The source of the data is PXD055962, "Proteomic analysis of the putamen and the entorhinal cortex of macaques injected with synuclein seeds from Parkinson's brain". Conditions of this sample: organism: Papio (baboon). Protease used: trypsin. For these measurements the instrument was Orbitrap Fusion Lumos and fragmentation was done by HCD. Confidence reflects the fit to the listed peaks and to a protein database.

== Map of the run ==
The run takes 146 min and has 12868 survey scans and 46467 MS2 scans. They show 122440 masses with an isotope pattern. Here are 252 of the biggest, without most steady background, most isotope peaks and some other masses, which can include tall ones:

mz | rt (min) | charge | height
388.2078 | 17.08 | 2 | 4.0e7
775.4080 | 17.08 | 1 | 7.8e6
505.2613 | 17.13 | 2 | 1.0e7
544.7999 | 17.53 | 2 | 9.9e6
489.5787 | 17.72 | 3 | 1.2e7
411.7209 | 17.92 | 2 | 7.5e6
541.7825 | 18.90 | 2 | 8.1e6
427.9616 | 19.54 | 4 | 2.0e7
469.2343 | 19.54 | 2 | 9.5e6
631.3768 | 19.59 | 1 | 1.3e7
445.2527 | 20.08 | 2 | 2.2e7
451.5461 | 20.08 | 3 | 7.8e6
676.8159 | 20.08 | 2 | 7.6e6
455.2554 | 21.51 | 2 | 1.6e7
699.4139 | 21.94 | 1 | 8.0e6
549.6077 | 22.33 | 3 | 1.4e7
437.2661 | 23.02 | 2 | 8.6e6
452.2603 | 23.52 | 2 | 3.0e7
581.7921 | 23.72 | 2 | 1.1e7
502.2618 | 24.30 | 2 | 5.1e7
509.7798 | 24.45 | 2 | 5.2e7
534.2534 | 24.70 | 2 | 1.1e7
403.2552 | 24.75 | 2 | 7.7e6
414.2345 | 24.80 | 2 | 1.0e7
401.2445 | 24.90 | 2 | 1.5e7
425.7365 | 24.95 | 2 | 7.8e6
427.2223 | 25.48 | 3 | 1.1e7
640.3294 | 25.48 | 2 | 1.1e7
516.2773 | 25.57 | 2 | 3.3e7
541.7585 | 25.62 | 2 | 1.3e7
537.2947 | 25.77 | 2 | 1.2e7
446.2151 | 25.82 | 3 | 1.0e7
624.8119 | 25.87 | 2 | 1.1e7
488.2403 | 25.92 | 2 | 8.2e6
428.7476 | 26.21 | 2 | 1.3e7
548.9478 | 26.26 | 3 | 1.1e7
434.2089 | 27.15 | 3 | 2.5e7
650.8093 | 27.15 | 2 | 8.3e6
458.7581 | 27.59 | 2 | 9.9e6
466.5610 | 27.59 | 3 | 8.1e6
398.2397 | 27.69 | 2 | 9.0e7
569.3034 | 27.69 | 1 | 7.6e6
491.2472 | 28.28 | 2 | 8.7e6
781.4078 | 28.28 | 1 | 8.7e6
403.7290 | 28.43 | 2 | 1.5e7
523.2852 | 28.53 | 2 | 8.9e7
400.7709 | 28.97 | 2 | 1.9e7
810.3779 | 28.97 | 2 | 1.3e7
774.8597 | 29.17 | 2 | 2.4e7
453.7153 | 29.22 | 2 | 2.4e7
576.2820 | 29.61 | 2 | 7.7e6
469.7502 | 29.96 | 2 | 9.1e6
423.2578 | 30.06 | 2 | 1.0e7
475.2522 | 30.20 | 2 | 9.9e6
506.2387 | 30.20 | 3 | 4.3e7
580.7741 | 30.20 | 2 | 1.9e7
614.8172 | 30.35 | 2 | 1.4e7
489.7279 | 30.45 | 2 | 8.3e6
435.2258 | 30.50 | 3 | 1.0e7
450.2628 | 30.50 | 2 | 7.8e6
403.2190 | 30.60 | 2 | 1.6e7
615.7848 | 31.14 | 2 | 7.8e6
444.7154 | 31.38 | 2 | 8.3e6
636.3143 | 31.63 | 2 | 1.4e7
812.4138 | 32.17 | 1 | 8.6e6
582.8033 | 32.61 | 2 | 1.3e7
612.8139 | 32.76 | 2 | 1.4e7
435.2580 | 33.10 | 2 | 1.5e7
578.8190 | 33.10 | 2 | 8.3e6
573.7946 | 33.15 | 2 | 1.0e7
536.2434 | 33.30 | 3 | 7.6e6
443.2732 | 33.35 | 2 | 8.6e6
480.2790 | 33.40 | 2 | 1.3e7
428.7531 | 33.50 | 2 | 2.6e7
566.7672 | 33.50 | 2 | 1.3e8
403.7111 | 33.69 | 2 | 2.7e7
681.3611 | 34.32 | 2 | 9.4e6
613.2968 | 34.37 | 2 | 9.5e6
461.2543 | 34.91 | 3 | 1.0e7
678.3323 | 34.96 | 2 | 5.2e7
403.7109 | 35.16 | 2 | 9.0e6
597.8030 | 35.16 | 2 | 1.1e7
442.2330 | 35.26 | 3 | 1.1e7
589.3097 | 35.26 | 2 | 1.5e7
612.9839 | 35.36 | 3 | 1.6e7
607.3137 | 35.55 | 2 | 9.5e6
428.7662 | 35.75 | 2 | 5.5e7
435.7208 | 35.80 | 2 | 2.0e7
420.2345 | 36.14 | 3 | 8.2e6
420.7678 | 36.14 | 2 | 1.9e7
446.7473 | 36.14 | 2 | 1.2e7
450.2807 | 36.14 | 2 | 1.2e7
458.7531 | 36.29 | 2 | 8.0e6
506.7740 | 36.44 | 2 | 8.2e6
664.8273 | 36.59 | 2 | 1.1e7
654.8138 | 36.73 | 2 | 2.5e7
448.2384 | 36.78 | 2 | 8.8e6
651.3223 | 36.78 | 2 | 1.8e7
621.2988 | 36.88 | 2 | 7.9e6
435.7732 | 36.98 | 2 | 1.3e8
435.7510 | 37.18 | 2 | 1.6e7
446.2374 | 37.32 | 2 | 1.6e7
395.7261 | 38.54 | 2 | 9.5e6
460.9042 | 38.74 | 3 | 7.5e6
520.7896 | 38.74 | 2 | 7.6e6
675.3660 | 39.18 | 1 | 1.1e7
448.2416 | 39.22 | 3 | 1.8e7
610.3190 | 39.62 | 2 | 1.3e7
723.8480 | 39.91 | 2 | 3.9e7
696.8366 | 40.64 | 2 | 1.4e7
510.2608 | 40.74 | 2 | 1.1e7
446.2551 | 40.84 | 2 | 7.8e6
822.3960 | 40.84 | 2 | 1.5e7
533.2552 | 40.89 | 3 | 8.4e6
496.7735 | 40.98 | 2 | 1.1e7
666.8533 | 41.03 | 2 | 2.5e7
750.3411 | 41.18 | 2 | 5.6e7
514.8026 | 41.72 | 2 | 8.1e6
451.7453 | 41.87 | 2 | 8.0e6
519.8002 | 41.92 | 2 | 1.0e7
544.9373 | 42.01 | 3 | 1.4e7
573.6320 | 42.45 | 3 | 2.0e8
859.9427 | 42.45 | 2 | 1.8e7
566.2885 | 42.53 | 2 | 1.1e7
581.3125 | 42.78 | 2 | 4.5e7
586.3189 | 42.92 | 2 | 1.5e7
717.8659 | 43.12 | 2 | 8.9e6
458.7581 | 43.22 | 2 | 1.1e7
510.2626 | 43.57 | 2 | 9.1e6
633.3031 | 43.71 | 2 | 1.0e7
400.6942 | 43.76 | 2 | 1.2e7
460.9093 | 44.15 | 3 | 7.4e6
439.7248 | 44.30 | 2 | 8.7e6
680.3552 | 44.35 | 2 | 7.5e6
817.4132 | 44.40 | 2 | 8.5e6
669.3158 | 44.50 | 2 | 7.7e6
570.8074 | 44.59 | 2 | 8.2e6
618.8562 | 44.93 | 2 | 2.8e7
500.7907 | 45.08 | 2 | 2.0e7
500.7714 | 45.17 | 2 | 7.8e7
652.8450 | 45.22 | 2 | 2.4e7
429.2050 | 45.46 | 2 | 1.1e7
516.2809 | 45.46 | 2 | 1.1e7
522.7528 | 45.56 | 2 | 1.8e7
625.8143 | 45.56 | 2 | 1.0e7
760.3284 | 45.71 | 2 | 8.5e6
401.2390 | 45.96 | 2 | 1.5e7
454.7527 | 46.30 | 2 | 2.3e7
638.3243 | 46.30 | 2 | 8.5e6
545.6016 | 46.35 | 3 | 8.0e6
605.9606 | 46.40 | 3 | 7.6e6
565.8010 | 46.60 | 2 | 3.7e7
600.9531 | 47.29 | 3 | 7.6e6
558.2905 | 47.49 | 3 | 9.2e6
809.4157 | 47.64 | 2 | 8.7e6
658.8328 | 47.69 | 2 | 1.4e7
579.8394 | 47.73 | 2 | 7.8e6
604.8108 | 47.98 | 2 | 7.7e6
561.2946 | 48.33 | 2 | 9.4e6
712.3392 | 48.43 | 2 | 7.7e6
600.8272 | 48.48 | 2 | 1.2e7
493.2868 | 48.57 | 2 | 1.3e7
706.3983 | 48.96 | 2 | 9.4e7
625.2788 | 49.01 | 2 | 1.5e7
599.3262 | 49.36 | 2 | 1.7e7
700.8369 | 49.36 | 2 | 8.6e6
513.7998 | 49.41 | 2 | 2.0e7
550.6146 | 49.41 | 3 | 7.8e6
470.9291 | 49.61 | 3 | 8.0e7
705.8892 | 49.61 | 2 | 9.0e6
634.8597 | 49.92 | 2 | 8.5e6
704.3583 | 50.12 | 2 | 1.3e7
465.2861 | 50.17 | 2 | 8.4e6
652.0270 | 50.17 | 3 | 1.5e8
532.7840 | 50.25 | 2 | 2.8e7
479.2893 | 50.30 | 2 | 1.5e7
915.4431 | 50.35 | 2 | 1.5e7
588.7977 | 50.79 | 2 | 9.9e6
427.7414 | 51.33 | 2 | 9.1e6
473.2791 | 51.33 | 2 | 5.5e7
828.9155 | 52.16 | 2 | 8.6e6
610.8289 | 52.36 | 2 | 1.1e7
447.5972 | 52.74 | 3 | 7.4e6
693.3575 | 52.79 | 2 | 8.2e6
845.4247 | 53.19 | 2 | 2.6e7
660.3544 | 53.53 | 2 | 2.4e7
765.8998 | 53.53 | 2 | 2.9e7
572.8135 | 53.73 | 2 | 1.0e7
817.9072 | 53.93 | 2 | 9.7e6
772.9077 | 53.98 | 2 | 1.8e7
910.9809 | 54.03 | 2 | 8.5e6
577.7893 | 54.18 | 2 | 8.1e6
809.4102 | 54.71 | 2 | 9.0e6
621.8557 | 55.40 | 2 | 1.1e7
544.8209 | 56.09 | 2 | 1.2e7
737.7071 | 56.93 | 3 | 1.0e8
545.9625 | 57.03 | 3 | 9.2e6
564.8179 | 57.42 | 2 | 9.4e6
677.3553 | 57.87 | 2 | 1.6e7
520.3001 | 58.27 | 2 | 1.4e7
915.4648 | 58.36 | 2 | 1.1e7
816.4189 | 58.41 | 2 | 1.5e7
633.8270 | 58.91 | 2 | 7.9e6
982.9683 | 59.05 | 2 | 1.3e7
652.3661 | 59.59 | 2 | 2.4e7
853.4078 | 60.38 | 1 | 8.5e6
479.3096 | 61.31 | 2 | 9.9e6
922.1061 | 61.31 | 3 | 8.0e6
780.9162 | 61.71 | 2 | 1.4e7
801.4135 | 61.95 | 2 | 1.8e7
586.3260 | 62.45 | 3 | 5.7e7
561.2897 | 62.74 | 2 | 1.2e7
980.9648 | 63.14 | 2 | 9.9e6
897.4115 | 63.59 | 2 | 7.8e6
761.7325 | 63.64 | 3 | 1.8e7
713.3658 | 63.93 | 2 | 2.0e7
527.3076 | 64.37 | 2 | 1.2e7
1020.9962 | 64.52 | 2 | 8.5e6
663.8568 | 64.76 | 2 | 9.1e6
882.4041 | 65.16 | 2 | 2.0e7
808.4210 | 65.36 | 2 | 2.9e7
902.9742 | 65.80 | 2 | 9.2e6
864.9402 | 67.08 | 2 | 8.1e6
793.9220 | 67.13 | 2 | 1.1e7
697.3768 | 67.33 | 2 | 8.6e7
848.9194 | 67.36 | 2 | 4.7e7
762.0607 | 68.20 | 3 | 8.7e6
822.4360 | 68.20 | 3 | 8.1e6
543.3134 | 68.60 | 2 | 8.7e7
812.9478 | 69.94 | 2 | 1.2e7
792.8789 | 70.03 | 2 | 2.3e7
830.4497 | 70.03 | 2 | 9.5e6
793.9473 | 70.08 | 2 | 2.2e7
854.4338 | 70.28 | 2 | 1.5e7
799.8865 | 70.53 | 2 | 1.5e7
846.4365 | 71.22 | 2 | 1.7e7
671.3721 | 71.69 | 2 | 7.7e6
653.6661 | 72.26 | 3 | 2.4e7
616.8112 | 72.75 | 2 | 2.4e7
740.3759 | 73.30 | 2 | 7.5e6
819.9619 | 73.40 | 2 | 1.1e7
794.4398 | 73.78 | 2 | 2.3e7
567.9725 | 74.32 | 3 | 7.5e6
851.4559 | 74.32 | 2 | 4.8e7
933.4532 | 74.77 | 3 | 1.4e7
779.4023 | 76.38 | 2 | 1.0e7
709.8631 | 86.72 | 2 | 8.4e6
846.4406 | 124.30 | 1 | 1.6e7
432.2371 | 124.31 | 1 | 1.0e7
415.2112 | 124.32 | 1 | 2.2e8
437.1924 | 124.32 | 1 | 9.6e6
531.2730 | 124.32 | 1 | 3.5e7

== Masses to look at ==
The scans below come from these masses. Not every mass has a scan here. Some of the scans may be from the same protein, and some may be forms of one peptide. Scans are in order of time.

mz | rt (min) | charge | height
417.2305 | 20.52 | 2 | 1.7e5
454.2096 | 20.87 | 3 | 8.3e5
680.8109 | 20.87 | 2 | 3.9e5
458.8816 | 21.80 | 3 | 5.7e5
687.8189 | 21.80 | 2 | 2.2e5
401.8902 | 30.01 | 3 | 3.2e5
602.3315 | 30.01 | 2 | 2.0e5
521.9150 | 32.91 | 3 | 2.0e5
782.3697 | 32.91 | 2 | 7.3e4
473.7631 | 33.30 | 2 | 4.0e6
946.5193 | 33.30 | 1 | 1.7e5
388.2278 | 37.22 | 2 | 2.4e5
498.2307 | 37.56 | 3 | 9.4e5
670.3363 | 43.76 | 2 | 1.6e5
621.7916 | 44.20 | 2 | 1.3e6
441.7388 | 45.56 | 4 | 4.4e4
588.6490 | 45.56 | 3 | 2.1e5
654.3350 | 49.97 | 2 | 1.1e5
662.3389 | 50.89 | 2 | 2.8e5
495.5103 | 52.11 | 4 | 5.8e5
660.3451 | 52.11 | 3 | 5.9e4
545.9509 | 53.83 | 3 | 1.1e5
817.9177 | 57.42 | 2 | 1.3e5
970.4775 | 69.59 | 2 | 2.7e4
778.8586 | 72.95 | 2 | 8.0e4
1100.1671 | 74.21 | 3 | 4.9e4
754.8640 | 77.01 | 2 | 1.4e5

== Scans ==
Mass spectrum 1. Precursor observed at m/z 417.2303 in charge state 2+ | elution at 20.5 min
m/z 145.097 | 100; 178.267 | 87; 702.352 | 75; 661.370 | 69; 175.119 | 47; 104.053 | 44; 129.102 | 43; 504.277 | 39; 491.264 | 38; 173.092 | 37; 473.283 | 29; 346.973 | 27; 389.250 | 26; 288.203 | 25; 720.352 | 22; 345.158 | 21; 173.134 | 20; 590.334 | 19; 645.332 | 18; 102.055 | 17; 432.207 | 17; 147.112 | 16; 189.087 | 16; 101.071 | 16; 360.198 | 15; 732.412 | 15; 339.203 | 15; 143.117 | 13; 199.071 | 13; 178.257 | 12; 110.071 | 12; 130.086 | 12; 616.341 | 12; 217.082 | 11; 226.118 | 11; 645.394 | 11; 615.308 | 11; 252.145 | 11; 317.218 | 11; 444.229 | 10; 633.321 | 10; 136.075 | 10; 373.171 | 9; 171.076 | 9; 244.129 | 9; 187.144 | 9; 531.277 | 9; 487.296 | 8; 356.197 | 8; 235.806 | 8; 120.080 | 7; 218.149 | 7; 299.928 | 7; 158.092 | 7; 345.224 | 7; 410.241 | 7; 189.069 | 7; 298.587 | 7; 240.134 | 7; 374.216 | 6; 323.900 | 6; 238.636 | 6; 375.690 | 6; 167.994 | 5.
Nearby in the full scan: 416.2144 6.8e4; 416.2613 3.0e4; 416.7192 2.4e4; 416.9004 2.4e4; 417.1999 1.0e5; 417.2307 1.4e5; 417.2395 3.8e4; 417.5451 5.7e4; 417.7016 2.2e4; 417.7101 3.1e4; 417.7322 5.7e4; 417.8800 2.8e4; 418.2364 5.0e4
Best candidate: TAAVC(pam)VAK
Reliability: 90%
Next best: none
Protein: AP complex subunit beta (AP2B1, A0A096P3X4, Papio anubis)
Fragment ions: {"a2": 145.10, "y6": 661.37, "y1-H2O": 129.10, "y4": 491.26, "b2": 173.09, "AVC(pam) internal": 345.16, "y5": 590.33, "y1": 147.11, "y7": 732.41, "y1-NH3": 130.09, "b3-H2O": 226.12, "y3": 317.22, "AVC(pam)V internal": 444.23, "b3": 244.13, "y2": 218.15}

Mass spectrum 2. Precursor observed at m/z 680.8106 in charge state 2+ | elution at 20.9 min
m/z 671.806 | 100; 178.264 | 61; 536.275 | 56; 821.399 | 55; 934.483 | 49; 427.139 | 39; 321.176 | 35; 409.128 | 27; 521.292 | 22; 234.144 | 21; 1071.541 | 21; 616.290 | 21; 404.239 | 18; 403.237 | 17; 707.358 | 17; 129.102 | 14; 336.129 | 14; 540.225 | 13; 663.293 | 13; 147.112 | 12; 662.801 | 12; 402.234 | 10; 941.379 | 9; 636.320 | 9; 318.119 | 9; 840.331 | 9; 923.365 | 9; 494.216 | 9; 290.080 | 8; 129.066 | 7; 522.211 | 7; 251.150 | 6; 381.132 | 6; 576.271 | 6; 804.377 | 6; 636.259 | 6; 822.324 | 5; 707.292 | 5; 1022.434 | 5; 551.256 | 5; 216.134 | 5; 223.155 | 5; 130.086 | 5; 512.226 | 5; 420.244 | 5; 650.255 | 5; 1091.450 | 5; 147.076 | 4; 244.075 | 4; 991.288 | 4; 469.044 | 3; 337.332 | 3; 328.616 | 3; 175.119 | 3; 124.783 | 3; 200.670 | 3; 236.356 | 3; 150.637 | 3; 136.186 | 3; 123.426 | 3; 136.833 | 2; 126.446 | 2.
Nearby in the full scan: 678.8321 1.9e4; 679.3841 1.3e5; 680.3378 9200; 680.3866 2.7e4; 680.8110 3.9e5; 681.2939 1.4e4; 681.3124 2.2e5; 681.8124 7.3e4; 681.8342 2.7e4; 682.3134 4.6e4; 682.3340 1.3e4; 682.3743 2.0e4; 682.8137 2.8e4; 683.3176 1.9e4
Best candidate: EC(cam)HLNADTVSSK
Reliability: 99%
Next best: none
Protein: AP complex subunit beta (AP2B1, A0A096P3X4, Papio anubis)
Fragment ions: {"precursor-H2O^2+": 671.81, "y10^2+": 536.28, "y8": 821.40, "y9": 934.48, "b3": 427.14, "y3": 321.18, "b3-H2O": 409.13, "y5": 521.29, "y2": 234.14, "y10": 1071.54, "y11^2+": 616.29, "y7": 707.36, "y1-H2O": 129.10, "b4": 540.23, "y1": 147.11, "y4-H2O": 402.23, "b8": 941.38, "y6": 636.32, "b7": 840.33, "b8-H2O": 923.37, "b2": 290.08, "b4-H2O": 522.21, "HL internal": 251.15, "y8-NH3": 804.38, "b5-H2O": 636.26, "b7-H2O": 822.32, "b6-H2O": 707.29, "b9-H2O": 1022.43, "y2-H2O": 216.13, "HL-CO internal": 223.16, "y1-NH3": 130.09, "a4": 512.23, "y4": 420.24}

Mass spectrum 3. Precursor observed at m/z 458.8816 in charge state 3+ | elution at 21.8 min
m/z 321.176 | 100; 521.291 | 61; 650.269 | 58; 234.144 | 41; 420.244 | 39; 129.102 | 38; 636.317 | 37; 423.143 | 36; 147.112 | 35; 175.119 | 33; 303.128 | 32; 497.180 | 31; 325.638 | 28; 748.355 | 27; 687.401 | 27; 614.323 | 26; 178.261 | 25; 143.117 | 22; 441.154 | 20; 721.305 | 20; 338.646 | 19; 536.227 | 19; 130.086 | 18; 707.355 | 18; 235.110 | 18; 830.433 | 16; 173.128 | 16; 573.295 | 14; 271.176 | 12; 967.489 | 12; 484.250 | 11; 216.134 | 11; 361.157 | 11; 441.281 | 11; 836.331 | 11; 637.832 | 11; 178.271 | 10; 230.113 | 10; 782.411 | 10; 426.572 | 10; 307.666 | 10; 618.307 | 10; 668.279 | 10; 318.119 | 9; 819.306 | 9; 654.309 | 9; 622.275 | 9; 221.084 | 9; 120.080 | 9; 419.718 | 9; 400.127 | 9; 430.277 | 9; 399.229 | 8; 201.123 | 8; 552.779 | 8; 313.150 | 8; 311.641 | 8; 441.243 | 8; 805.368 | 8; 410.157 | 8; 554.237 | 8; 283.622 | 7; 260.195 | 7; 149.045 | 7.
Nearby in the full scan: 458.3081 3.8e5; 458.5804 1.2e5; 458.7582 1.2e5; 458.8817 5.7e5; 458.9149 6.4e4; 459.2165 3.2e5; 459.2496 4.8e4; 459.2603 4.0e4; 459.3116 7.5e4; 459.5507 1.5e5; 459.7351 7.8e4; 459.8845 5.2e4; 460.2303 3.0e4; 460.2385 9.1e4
Against scan 2, this peptide measures about 14.02 Da heavier. The peaks in common include that scan's y1, y2, y3, y4, y5, y6 and y7. Shifted by that mass: scan 2's b3 to 441.15, b4 to 554.24.
Best candidate: E(me)C(cam)HLNADTVSSK
Reliability: 90%
Next best: none
Protein: AP complex subunit beta (AP2B1, A0A096P3X4, Papio anubis)
Fragment ions: {"y3": 321.18, "y5": 521.29, "b5-H2O": 650.27, "y2": 234.14, "y4": 420.24, "y1-H2O": 129.10, "y6": 636.32, "b3-H2O": 423.14, "y1": 147.11, "b5-H2O^2+": 325.64, "b3": 441.15, "b6-H2O": 721.31, "b4-H2O": 536.23, "y1-NH3": 130.09, "y7": 707.36, "TV-CO internal": 173.13, "y2-H2O": 216.13, "b6-H2O^2+": 361.16, "b7-H2O": 836.33, "y6-H2O": 618.31, "b5": 668.28, "TV internal": 201.12, "b4": 554.24}

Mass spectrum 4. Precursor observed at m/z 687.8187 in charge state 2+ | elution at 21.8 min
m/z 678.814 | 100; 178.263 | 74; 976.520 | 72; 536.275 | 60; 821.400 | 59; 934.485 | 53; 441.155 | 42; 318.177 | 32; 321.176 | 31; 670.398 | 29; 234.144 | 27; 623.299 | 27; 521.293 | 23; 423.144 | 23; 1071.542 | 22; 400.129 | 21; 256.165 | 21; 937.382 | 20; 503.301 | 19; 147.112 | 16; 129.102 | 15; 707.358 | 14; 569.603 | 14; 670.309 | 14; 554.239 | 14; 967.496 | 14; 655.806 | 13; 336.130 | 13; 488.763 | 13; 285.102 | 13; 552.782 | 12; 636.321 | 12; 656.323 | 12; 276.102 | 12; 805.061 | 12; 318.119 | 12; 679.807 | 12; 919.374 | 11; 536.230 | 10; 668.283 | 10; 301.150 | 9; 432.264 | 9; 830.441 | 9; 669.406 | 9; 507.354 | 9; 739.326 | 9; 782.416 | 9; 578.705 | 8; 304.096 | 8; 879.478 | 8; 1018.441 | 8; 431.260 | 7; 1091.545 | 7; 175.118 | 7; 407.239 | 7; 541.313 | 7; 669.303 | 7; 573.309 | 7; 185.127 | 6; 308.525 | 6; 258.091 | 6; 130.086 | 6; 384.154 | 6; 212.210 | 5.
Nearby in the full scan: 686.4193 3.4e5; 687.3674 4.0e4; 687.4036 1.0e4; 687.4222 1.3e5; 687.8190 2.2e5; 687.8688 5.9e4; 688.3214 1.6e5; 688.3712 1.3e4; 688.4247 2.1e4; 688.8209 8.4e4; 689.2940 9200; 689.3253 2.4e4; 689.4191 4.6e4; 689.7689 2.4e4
The same neutral mass as scan 3, at another charge and at about the same time. The peaks in common include that scan's b4, b5, y1, y2, y3, y5, y6 and y7.
Best candidate: E(me)C(cam)HLNADTVSSK
Reliability: 90%
Next best: none
Protein: AP complex subunit beta (AP2B1, A0A096P3X4, Papio anubis)
Fragment ions: {"precursor-H2O^2+": 678.81, "y10^2+": 536.28, "y8": 821.40, "y9": 934.49, "b3": 441.16, "y3": 321.18, "y2": 234.14, "y5": 521.29, "b3-H2O": 423.14, "y10": 1071.54, "b8-H2O": 937.38, "y1": 147.11, "y1-H2O": 129.10, "y7": 707.36, "b4": 554.24, "y6": 636.32, "a2": 276.10, "b4-H2O": 536.23, "b5": 668.28, "b6": 739.33, "b2": 304.10, "y1-NH3": 130.09}

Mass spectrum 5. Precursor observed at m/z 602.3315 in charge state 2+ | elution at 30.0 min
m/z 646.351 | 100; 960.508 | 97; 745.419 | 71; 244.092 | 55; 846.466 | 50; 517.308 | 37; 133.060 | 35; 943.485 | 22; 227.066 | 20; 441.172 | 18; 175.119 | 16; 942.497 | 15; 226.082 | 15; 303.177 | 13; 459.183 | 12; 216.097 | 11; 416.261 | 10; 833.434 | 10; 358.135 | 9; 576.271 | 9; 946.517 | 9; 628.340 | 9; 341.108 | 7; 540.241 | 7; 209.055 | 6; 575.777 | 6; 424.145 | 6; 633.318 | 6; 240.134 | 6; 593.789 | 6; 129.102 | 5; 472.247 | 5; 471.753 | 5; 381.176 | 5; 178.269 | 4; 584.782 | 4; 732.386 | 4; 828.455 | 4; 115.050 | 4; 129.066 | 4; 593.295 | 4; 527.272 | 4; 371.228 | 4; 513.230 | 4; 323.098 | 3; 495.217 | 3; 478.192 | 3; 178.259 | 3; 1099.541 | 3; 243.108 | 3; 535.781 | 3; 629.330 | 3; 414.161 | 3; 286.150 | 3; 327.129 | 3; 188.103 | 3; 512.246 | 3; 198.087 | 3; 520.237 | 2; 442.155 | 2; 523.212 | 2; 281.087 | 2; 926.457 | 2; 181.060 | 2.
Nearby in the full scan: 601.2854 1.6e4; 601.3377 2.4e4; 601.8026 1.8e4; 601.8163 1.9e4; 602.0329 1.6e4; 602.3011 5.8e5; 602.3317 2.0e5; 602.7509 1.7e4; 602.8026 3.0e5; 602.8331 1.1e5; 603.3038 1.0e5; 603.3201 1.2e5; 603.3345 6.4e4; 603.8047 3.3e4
Best candidate: EKLTVLSEER
Reliability: 85%
Next best: none
Protein: Spectrin alpha chain, non-erythrocytic 1 (SPTAN1, A0A2I3M9C3, Papio anubis)
Fragment ions: {"y1": 175.12, "y7": 833.43, "y8": 946.52, "y5": 633.32, "b2-H2O": 240.13, "y6": 732.39, "b3": 371.23, "y2-H2O": 286.15, "y4": 520.24}
Another precursor seems to contribute: DQNTVETLQR, 2+, precursor 602.30. Ions: b2 244.09, y2 303.18, b3 358.14, y3 416.26, b4 459.18, y4 517.31, y5 646.35, y6 745.42, y7 846.47, y8 960.51

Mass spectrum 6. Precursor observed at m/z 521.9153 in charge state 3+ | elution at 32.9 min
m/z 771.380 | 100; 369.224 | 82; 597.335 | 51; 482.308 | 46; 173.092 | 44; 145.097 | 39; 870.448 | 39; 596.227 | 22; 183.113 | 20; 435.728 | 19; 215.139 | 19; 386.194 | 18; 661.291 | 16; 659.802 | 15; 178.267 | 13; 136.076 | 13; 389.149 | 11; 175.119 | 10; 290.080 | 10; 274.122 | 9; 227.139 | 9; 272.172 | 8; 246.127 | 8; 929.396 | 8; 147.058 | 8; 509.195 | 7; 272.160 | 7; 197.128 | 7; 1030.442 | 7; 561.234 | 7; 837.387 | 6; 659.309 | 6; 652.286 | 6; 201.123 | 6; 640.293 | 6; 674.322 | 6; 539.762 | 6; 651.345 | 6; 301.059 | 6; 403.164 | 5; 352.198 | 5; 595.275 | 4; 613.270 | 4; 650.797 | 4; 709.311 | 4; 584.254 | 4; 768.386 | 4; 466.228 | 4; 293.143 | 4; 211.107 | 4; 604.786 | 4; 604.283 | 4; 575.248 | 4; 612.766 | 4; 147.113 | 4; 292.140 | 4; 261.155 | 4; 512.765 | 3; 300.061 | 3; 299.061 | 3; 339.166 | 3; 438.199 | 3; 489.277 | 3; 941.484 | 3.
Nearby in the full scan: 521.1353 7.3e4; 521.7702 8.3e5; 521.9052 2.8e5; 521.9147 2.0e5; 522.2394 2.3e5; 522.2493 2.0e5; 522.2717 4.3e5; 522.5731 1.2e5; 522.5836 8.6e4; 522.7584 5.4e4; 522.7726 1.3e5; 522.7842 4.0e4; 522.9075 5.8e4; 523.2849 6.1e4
Best candidate: EVQEFYKDTYNK
Reliability: 90%
Next best: none
Protein: Tetraspanin (CD9, A0A2I3N1K6, Papio anubis)
Fragment ions: {"y10-NH3^2+": 659.80, "imm. Y": 136.08, "y10-H2O^2+": 659.31, "b10^2+": 652.29, "a2": 201.12, "y5": 640.29, "y8^2+": 539.76, "y9-H2O^2+": 595.28, "b11^2+": 709.31, "y6": 768.39, "y7^2+": 466.23, "b2-H2O": 211.11, "y9^2+ isotope": 604.79, "y9^2+": 604.28, "y1": 147.11, "y2": 261.16, "b3-H2O": 339.17}

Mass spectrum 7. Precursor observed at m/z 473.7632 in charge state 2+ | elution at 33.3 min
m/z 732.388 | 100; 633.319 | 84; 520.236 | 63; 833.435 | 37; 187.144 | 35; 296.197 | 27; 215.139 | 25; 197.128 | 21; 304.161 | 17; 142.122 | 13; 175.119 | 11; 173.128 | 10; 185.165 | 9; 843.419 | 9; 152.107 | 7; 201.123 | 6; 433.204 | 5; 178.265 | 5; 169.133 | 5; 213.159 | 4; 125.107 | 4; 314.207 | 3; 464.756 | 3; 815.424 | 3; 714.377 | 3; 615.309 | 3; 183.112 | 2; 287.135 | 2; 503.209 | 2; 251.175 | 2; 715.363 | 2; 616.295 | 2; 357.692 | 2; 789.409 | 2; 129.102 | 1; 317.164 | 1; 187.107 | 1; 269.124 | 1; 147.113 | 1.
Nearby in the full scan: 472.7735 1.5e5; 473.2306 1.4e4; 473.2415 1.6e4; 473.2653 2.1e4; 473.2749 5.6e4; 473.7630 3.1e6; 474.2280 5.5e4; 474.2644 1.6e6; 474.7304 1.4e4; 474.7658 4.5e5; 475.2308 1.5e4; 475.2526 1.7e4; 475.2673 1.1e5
Against scan 5, this peptide measures about 257.14 Da lighter. Recurring here: scan 5's y1, y4, y5, y6 and y7.
Best candidate: LTVLSEER
Reliability: 99%
Next best: none
Protein: Spectrin alpha chain, non-erythrocytic 1 (SPTAN1, A0A2I3M9C3, Papio anubis)
Fragment ions: {"y6": 732.39, "y5": 633.32, "y4": 520.24, "y7": 833.44, "a2": 187.14, "b3-H2O": 296.20, "b2": 215.14, "b2-H2O": 197.13, "y2": 304.16, "y1": 175.12, "TV-CO internal": 173.13, "VL-CO internal": 185.17, "TV internal": 201.12, "y3": 433.20, "VL internal": 213.16, "b3": 314.21, "precursor-H2O^2+": 464.76, "y7-H2O": 815.42, "y6-H2O": 714.38, "y5-H2O": 615.31, "TV-H2O internal": 183.11, "y2-NH3": 287.14, "y4-NH3": 503.21, "y6-NH3": 715.36, "y5-NH3": 616.30, "y6-H2O^2+": 357.69, "y5^2+": 317.16}

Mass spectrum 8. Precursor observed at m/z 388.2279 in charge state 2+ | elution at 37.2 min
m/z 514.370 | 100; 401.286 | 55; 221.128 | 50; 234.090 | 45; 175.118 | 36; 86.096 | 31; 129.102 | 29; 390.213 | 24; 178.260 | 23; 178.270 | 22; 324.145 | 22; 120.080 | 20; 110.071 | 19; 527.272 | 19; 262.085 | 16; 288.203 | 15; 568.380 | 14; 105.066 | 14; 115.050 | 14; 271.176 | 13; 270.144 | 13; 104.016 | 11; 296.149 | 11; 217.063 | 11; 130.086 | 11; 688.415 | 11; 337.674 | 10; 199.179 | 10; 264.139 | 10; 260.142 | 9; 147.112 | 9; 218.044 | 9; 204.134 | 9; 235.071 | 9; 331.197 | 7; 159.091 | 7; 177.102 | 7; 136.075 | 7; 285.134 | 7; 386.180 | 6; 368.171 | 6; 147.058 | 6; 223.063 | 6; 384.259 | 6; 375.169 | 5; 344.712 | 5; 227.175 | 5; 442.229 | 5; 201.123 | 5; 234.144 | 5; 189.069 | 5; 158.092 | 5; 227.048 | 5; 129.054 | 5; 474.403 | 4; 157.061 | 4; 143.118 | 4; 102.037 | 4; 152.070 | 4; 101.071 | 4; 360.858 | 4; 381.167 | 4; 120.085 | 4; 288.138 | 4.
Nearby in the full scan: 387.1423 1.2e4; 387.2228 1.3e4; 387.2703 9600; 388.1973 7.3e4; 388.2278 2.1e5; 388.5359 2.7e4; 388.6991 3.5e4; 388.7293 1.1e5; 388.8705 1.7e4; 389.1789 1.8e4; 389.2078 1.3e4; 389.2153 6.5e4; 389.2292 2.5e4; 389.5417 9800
Best candidate: GGM(ox)LLLR
Reliability: 99%
Next best: none
Protein: Secreted frizzled-related protein 3 (FRZB, A0A8I5NH15, Papio anubis)
Fragment ions: {"y4": 514.37, "y3": 401.29, "a3": 234.09, "y1": 175.12, "imm. L/I": 86.10, "b3": 262.09, "y2": 288.20, "b2": 115.05, "y2-NH3": 271.18, "y3-NH3": 384.26, "b4": 375.17, "y1-NH3": 158.09}

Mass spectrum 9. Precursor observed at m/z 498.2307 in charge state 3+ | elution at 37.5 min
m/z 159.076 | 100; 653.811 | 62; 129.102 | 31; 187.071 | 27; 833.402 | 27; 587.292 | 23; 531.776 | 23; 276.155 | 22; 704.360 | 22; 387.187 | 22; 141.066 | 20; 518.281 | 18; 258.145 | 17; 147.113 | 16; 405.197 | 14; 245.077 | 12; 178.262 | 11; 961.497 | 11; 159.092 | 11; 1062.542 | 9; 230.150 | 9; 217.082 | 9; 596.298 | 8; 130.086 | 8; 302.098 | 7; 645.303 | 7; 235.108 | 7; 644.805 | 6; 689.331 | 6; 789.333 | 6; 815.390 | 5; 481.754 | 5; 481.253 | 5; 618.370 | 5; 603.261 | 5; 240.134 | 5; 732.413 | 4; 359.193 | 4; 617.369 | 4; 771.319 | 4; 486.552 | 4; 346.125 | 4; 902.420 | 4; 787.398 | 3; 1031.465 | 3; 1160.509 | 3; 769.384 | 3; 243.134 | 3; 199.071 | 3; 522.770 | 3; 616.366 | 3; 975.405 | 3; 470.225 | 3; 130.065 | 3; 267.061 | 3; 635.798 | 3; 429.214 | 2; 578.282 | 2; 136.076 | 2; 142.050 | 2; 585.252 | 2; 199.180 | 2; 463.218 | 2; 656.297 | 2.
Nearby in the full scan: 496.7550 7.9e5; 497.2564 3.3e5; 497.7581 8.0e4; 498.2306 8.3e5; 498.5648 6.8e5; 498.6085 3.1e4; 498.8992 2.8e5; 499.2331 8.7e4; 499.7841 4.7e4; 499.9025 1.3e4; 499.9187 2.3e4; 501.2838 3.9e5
Best candidate: DADETKEWIEEK
Reliability: 99%
Next best: none
Protein: Spectrin alpha chain, non-erythrocytic 1 (SPTAN1, A0A2I3M9C3, Papio anubis)
Fragment ions: {"a2": 159.08, "y10^2+": 653.81, "y1-H2O": 129.10, "b2": 187.07, "y6": 833.40, "y9-H2O^2+": 587.29, "y8^2+": 531.78, "y2": 276.16, "y5": 704.36, "y3-H2O": 387.19, "y4": 518.28, "y2-H2O": 258.15, "y1": 147.11, "y3": 405.20, "DE internal": 245.08, "y7": 961.50, "imm. W": 159.09, "y8": 1062.54, "TK internal": 230.15, "DE-CO internal": 217.08, "y9^2+": 596.30, "y1-NH3": 130.09, "b3": 302.10, "y10-NH3^2+": 645.30, "y10-H2O^2+": 644.81, "y11^2+": 689.33, "b7": 789.33, "y6-H2O": 815.39, "y7^2+ isotope": 481.75, "y7^2+": 481.25, "ETK internal": 359.19, "b7-H2O": 771.32, "DET internal": 346.13, "IE internal": 243.13, "y8-H2O^2+": 522.77, "b8": 975.41, "EWI internal": 429.21}

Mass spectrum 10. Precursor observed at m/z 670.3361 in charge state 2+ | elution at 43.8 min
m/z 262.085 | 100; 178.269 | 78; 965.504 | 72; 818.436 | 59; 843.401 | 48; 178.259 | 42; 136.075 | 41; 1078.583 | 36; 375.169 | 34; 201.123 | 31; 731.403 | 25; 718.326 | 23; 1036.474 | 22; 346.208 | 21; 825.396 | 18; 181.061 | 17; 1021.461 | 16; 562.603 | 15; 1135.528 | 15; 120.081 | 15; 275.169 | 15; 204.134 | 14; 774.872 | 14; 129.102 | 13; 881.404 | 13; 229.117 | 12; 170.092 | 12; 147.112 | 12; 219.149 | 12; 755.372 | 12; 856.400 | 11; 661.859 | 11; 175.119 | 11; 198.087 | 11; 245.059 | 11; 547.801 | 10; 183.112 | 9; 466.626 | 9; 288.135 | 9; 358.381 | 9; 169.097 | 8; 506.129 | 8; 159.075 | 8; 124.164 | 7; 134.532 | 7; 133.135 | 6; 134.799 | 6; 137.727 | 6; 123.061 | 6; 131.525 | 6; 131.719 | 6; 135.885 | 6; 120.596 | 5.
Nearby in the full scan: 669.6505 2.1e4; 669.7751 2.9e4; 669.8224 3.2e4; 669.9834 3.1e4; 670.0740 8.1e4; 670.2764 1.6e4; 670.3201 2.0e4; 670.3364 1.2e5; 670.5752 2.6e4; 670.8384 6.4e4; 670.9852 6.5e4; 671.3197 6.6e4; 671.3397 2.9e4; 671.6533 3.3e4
Best candidate: NM(ox)LFSGTNIAAGK
Reliability: 99%
Next best: none
Protein: Calcium-transporting ATPase (ATP2A2, A0A2I3LTI8, Papio anubis)
Fragment ions: {"b2": 262.09, "y10": 965.50, "y9": 818.44, "y11": 1078.58, "b3": 375.17, "y8": 731.40, "y4": 346.21, "imm. F": 120.08, "y3": 275.17, "y2": 204.13, "y1-H2O": 129.10, "y1": 147.11, "b2-CH4SO": 198.09, "b2-NH3": 245.06}

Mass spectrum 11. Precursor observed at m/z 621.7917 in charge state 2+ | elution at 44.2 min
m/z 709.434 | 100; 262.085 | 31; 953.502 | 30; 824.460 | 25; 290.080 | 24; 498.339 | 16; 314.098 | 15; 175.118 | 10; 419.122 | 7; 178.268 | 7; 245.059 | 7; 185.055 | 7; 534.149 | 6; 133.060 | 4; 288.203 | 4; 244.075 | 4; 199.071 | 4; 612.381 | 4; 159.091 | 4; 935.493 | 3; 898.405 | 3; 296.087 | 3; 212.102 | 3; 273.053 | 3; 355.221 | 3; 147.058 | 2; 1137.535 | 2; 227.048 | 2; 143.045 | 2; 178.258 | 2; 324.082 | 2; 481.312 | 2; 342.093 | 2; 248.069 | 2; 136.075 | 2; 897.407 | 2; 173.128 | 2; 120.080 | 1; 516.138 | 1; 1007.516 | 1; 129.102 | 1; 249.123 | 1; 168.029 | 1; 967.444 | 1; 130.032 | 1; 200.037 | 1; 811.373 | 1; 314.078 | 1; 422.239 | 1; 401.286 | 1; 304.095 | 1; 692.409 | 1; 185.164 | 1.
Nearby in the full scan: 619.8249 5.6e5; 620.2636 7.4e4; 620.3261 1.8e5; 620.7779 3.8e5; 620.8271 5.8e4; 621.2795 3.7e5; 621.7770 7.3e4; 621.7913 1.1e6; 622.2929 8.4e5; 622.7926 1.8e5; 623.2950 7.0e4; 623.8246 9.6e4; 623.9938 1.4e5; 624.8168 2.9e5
Best candidate: none found

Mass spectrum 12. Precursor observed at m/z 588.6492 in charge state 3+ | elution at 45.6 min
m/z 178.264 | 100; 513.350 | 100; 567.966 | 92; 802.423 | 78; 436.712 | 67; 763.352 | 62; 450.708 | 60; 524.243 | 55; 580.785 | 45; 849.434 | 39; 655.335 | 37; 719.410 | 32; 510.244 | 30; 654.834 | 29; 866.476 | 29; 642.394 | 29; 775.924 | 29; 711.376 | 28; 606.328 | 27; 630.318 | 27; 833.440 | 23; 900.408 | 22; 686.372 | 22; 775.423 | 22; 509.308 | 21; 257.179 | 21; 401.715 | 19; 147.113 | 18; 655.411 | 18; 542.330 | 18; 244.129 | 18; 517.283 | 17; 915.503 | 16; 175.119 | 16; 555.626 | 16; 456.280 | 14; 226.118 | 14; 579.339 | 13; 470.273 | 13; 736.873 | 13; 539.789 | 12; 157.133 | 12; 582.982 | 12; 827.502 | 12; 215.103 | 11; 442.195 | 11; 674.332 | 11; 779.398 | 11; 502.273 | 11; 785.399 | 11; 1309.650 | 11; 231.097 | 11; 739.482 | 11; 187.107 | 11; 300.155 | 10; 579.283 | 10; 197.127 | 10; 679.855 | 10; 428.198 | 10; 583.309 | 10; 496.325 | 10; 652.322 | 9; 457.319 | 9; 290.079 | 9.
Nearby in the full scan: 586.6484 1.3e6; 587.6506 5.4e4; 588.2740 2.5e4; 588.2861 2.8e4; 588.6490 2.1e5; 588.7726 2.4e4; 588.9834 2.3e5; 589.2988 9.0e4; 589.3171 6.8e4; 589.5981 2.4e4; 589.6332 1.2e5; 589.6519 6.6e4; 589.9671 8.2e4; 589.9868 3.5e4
Best candidate: VDKITEYLC(cam)EPLRK
Reliability: 99%
Next best: none
Protein: AP complex subunit beta (AP2B1, A0A096P3X4, Papio anubis)
Fragment ions: {"y4": 513.35, "y6": 802.42, "b7": 849.43, "y10^2+ isotope": 655.34, "y10^2+": 654.83, "y5": 642.39, "y12^2+ isotope": 775.92, "y11^2+": 711.38, "b6": 686.37, "y12^2+": 775.42, "y4^2+": 257.18, "y6^2+": 401.72, "y1": 147.11, "y12^3+": 517.28, "y7": 915.50, "y13^3+": 555.63, "b4": 456.28, "y8^2+": 539.79, "b2": 215.10, "y6-NH3": 785.40, "a2": 187.11, "y4-NH3": 496.33}
Another precursor seems to contribute: YREWQHFLVVNM(ox)K, 3+, precursor 589.30. Ions: y5 606.33, y6 719.41, b5 763.35, y7 866.48, b6 900.41

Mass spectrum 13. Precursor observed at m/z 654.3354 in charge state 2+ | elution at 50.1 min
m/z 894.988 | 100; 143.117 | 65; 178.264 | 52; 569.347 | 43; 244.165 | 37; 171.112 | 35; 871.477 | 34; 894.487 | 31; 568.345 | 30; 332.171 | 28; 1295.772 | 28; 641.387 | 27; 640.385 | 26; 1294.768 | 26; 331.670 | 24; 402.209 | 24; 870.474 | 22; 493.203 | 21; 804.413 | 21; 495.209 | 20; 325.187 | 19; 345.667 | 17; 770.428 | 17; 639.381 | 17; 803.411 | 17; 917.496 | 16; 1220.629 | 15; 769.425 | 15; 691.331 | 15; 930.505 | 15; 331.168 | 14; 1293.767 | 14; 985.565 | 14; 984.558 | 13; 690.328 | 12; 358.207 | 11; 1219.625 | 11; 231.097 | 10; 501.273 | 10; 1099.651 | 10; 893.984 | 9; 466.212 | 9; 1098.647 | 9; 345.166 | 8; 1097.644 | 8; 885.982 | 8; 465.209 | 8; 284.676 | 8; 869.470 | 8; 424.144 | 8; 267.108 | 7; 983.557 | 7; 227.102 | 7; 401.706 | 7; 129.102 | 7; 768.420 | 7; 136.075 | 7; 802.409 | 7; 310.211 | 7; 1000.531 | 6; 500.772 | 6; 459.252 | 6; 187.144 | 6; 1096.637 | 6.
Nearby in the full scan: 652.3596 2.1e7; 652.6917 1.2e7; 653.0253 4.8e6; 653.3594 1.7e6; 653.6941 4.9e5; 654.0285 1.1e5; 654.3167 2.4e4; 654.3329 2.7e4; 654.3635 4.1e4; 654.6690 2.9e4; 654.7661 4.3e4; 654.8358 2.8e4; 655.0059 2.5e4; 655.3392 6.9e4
Best candidate: ITEYLC(pam)EPLR
Reliability: 35%
Next best: none
Protein: AP complex subunit beta (AP2B1, A0A096P3X4, Papio anubis), if the peptide is right
Fragment ions: {"imm. Y": 136.08, "a2": 187.14}

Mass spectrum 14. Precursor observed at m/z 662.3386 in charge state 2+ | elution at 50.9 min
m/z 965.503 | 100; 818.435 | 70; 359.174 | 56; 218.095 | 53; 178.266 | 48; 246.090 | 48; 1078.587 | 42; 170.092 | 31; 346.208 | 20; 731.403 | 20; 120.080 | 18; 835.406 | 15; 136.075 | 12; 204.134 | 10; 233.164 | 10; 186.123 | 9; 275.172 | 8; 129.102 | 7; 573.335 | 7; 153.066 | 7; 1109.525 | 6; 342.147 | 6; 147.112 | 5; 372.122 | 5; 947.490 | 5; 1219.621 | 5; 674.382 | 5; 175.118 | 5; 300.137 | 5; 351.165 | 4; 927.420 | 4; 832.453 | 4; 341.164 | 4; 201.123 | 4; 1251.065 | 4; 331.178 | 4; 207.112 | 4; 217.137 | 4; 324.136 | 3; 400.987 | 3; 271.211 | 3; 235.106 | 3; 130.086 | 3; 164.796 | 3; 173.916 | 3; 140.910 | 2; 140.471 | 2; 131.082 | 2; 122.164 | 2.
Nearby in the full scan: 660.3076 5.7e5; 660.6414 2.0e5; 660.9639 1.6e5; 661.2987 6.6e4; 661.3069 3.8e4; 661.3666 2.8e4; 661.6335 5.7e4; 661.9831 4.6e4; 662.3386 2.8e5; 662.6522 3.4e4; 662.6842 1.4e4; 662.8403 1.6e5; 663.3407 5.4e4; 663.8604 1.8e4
Against scan 10, the neutral mass is about 15.99 Da lighter. Shared peaks include scan 10's y1, y2, y3, y4, y8, y9, y10 and y11. Moved by the same mass: scan 10's b2 to 246.09, b3 to 359.17.
Best candidate: NMLFSGTNIAAGK
Reliability: 99%
Next best: none
Protein: Calcium-transporting ATPase (ATP2A2, A0A2I3LTI8, Papio anubis)
Fragment ions: {"y10": 965.50, "y9": 818.44, "b3": 359.17, "a2": 218.10, "b2": 246.09, "y11": 1078.59, "y4": 346.21, "y8": 731.40, "imm. F": 120.08, "y2": 204.13, "y2-H2O": 186.12, "y3": 275.17, "y1-H2O": 129.10, "y6": 573.34, "b3-NH3": 342.15, "y1": 147.11, "y10-H2O": 947.49, "y7": 674.38, "b3-H2O": 341.16, "a3": 331.18, "FS-CO internal": 207.11, "FS internal": 235.11, "y1-NH3": 130.09}

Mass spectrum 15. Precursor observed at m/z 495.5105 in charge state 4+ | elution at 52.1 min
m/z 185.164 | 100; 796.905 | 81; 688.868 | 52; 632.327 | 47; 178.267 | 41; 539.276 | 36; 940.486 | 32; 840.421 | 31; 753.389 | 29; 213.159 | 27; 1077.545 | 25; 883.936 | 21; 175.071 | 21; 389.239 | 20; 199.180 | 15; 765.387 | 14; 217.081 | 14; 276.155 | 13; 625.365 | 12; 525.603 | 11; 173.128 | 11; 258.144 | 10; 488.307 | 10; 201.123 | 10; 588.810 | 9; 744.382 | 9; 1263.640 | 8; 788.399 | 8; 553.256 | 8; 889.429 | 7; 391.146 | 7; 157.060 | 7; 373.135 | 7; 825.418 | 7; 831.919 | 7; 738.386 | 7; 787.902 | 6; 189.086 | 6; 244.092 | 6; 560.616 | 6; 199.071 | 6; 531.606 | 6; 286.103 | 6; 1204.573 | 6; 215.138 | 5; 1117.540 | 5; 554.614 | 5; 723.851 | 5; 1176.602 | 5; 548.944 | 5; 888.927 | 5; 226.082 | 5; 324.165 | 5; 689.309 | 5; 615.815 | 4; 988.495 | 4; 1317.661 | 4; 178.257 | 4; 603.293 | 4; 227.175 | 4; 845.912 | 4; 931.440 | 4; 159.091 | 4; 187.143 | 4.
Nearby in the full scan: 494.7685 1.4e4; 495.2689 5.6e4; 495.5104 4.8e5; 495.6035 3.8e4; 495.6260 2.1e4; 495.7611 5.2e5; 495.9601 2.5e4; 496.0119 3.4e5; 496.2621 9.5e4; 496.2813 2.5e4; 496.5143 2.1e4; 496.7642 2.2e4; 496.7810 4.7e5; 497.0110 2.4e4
Best candidate: VLSSSEISVHWEHVLEK
Reliability: 99%
Next best: none
Protein: Contactin-1 (CNTN1, A0A096MQ08, Papio anubis)
Fragment ions: {"a2": 185.16, "y13^2+": 796.91, "y11^2+": 688.87, "y10^2+": 632.33, "y8^2+": 539.28, "y7": 940.49, "y14^2+": 840.42, "y12^2+": 753.39, "b2": 213.16, "y8": 1077.55, "y15^2+": 883.94, "SS internal": 175.07, "y3": 389.24, "SE internal": 217.08, "y2": 276.16, "y5": 625.37, "LS-CO internal": 173.13, "y2-H2O": 258.14, "y4": 488.31, "LS internal": 201.12, "y9^2+": 588.81, "y12-H2O^2+": 744.38, "y10": 1263.64, "y13-NH3^2+": 788.40, "SSSE internal": 391.15, "SS-H2O internal": 157.06, "y13-H2O^2+": 787.90, "SE-CO internal": 189.09, "y14^3+": 560.62, "SE-H2O internal": 199.07, "y13^3+": 531.61, "SVH internal": 324.17, "b6": 603.29, "imm. W": 159.09}

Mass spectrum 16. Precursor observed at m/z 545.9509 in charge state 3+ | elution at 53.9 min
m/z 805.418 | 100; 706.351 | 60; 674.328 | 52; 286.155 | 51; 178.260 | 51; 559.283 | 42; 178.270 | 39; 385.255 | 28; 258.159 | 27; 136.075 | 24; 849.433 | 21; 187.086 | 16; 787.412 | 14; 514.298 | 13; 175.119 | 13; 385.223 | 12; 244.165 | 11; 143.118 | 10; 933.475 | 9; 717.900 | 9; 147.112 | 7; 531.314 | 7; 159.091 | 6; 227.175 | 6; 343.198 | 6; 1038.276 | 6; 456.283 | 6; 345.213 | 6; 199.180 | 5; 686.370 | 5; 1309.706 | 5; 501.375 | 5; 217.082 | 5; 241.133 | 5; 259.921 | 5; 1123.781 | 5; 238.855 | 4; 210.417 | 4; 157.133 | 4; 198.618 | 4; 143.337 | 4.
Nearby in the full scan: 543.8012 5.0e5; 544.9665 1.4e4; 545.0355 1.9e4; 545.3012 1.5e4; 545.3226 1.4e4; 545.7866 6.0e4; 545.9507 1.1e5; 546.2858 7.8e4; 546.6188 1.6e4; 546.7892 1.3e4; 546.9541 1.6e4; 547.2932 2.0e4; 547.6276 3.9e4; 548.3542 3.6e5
Compared with scan 12, this peptide measures about 128.09 Da lighter. The peaks in common include that scan's b4, b6 and b7. Moved by the same mass: that scan's y4 to 385.26 (y3 here), y5 to 514.30 (y4 here), y6 to 674.33 (y5 here), y7 to 787.41 (y6 here).
Best candidate: VDKITEYLC(cam)EPLR
Reliability: 99%
Next best: none
Protein: AP complex subunit beta (AP2B1, A0A096P3X4, Papio anubis)
Fragment ions: {"y5": 674.33, "y3": 385.26, "imm. Y": 136.08, "b7": 849.43, "y6": 787.41, "y4": 514.30, "y1": 175.12, "b3": 343.20, "b4": 456.28, "b6": 686.37}

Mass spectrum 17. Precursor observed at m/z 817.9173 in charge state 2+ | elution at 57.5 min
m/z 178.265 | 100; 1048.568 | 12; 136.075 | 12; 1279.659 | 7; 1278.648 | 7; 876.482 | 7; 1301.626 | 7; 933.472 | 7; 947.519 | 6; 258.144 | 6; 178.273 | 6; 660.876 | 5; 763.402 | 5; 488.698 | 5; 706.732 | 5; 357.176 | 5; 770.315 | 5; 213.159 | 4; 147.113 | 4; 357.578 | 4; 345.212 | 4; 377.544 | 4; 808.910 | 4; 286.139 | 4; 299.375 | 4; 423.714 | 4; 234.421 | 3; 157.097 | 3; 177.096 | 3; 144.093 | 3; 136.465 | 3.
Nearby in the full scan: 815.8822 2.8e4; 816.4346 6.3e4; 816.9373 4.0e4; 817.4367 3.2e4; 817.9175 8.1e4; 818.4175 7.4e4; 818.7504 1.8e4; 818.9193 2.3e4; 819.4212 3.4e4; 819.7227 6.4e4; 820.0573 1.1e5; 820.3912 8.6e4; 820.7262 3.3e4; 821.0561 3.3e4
Best candidate: VGEATETALTC(cam)LVE(me)K
Reliability: 55%
Next best: none
Protein: Calcium-transporting ATPase (ATP2A2, A0A2I3LTI8, Papio anubis), if the peptide is right
Fragment ions: {"y9": 1048.57, "y11 isotope": 1279.66, "y11": 1278.65, "y7": 876.48, "y8": 947.52, "a3": 258.14, "y6": 763.40, "b4": 357.18, "y1": 147.11, "precursor-H2O^2+": 808.91, "b3": 286.14, "b2": 157.10}

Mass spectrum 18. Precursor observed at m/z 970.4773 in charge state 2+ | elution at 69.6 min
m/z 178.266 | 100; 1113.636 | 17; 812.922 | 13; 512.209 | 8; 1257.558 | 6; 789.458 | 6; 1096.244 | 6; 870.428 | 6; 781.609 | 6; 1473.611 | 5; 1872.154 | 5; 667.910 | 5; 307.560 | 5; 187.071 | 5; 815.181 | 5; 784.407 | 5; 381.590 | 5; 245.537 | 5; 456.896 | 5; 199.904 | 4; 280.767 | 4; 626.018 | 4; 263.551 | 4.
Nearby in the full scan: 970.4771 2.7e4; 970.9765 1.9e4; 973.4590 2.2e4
Best candidate: GEEPGGGQDPVQLLSGFPR
Reliability: 60%
Next best: none
Protein: UBX domain-containing protein 1 (UBXN1, A0A8I5NYI1, Papio anubis), if the peptide is right
Fragment ions: {"y10": 1113.64, "y16^2+": 812.92, "y7": 789.46, "b2": 187.07}

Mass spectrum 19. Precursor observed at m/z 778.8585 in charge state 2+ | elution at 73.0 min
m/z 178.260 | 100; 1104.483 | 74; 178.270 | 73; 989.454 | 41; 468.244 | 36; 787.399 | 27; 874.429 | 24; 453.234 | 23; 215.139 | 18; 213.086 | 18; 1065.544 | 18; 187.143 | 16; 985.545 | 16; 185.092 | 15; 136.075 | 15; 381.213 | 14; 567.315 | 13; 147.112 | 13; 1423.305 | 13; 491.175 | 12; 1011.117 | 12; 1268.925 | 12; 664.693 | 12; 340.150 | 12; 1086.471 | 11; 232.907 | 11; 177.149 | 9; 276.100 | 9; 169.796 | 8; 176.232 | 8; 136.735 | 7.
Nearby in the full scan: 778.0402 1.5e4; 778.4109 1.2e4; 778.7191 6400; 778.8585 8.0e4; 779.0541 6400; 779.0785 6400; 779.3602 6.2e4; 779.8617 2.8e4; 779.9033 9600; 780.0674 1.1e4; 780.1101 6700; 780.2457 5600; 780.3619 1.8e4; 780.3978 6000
Best candidate: (pyro)-QDILDDSGYVSAYK
Reliability: 99%
Next best: none
Protein: Tubulin polymerization-promoting protein family member 3 (TPPP3, A0A096NE34, Papio anubis)
Fragment ions: {"y10": 1104.48, "y9": 989.45, "y4": 468.24, "y7": 787.40, "y8": 874.43, "b4": 453.23, "imm. Y": 136.08, "y3": 381.21, "y5": 567.32, "y1": 147.11, "b3": 340.15, "y10-H2O": 1086.47}

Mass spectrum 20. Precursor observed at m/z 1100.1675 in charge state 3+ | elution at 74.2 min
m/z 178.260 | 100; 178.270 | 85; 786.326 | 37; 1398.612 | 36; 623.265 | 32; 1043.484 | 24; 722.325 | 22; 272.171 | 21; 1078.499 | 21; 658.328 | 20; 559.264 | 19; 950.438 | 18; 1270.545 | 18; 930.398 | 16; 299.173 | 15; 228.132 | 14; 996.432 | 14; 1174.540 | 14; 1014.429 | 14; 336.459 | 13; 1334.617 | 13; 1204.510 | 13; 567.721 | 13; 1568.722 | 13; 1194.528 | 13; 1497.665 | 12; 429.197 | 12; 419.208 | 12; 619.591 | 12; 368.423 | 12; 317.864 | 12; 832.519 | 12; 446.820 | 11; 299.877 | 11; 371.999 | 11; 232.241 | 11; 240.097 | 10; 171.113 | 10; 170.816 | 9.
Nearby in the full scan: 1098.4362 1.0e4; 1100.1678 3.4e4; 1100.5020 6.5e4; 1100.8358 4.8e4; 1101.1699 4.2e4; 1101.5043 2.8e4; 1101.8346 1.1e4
Best candidate: VAEDLESEGLMAEEVQAVQQQEVYGM(ox)M(ox)PR
Reliability: 90%
Next best: none
Protein: Spectrin alpha chain, non-erythrocytic 1 (SPTAN1, A0A2I3M9C3, Papio anubis)
Fragment ions: {"y6": 786.33, "y11": 1398.61, "y5": 623.27, "b10": 1043.48, "y6-CH4SO": 722.33, "y2": 272.17, "y9-CH4SO": 1078.50, "y5-CH4SO": 559.26, "y8-CH4SO": 950.44, "y10": 1270.55, "b9": 930.40, "VQA internal": 299.17, "y8-H2O": 996.43, "b11": 1174.54, "y8": 1014.43, "y11-CH4SO": 1334.62, "y13": 1568.72, "y12": 1497.67, "AEDL internal": 429.20, "y3": 419.21, "b2": 171.11}

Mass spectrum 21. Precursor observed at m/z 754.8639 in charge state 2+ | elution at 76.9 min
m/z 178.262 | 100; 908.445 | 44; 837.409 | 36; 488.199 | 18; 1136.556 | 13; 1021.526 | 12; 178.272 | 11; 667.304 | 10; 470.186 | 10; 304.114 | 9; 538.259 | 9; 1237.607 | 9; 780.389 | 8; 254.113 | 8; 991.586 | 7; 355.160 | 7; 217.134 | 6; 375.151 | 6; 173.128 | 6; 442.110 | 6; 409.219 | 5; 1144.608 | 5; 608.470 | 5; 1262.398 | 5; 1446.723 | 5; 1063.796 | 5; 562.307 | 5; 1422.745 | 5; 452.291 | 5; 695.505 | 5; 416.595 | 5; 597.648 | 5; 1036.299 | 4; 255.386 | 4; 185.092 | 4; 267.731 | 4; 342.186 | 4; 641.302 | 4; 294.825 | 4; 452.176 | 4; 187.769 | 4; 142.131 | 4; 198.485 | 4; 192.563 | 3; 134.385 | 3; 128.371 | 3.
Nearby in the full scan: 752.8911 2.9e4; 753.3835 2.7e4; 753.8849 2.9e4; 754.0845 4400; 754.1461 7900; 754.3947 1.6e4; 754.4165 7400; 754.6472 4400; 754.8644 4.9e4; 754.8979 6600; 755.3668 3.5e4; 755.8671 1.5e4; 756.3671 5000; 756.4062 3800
Best candidate: (ac)-AASTDIAGLEESFR
Reliability: 99%
Next best: none
Protein: Tubulin polymerization-promoting protein family member 3 (TPPP3, A0A096NE34, Papio anubis)
Fragment ions: {"y8": 908.45, "y7": 837.41, "b5": 488.20, "y10": 1136.56, "y9": 1021.53, "y5": 667.30, "b5-H2O": 470.19, "STD internal": 304.11, "y4": 538.26, "y11": 1237.61, "y6": 780.39, "b3-H2O": 254.11, "b4-H2O": 355.16, "ASTD internal": 375.15, "y3": 409.22, "b2": 185.09}

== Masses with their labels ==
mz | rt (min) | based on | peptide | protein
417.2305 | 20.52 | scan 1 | TAAVC(pam)VAK | AP2B1
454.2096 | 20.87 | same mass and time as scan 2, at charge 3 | EC(cam)HLNADTVSSK | AP2B1
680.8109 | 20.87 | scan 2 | EC(cam)HLNADTVSSK | AP2B1
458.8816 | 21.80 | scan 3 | E(me)C(cam)HLNADTVSSK | AP2B1
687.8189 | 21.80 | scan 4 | E(me)C(cam)HLNADTVSSK | AP2B1
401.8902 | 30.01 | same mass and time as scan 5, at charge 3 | EKLTVLSEER | SPTAN1
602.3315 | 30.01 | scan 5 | EKLTVLSEER | SPTAN1
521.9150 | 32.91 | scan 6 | EVQEFYKDTYNK | CD9
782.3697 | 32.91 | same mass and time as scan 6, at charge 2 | EVQEFYKDTYNK | CD9
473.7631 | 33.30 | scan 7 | LTVLSEER | SPTAN1
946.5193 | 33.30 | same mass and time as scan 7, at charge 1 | LTVLSEER | SPTAN1
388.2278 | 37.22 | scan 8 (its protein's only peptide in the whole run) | GGM(ox)LLLR | FRZB (rests on one peptide)
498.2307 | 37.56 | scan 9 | DADETKEWIEEK | SPTAN1
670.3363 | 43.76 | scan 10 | NM(ox)LFSGTNIAAGK | ATP2A2
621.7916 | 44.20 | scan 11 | no label | -
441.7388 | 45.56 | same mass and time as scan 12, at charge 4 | VDKITEYLC(cam)EPLRK | AP2B1
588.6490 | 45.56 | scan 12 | VDKITEYLC(cam)EPLRK | AP2B1
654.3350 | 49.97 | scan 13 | ITEYLC(pam)EPLR (only a guess) | AP2B1, if the peptide is right
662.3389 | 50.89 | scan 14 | NMLFSGTNIAAGK | ATP2A2
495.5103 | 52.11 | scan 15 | VLSSSEISVHWEHVLEK | CNTN1
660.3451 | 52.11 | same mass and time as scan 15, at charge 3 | VLSSSEISVHWEHVLEK | CNTN1
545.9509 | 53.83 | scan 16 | VDKITEYLC(cam)EPLR | AP2B1
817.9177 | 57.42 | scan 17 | VGEATETALTC(cam)LVE(me)K (uncertain) | ATP2A2, if the peptide is right
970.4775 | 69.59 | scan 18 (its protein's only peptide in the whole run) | GEEPGGGQDPVQLLSGFPR (uncertain) | UBXN1, if the peptide is right (rests on one peptide)
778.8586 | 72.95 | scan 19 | (pyro)-QDILDDSGYVSAYK | TPPP3
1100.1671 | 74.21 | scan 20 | VAEDLESEGLMAEEVQAVQQQEVYGM(ox)M(ox)PR | SPTAN1
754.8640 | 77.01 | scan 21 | (ac)-AASTDIAGLEESFR | TPPP3

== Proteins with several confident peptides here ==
- Scans 1, 2, 3, 4, 12 and 16: 4 peptides of AP complex subunit beta (AP2B1, A0A096P3X4, Papio anubis). These scans cover residues 115-128, 140-147 and 870-881 of its 951 residues. Scan 13 may belong here too.
- Scans 5, 7, 9 and 20: 4 peptides of Spectrin alpha chain, non-erythrocytic 1 (SPTAN1, A0A2I3M9C3, Papio anubis). These scans cover residues 576-585, 1289-1317 and 1377-1388 of its 2613 residues.
- Scans 19 and 21: 2 peptides of Tubulin polymerization-promoting protein family member 3 (TPPP3, A0A096NE34, Papio anubis). These scans cover residues 2-15 and 152-165 of its 176 residues.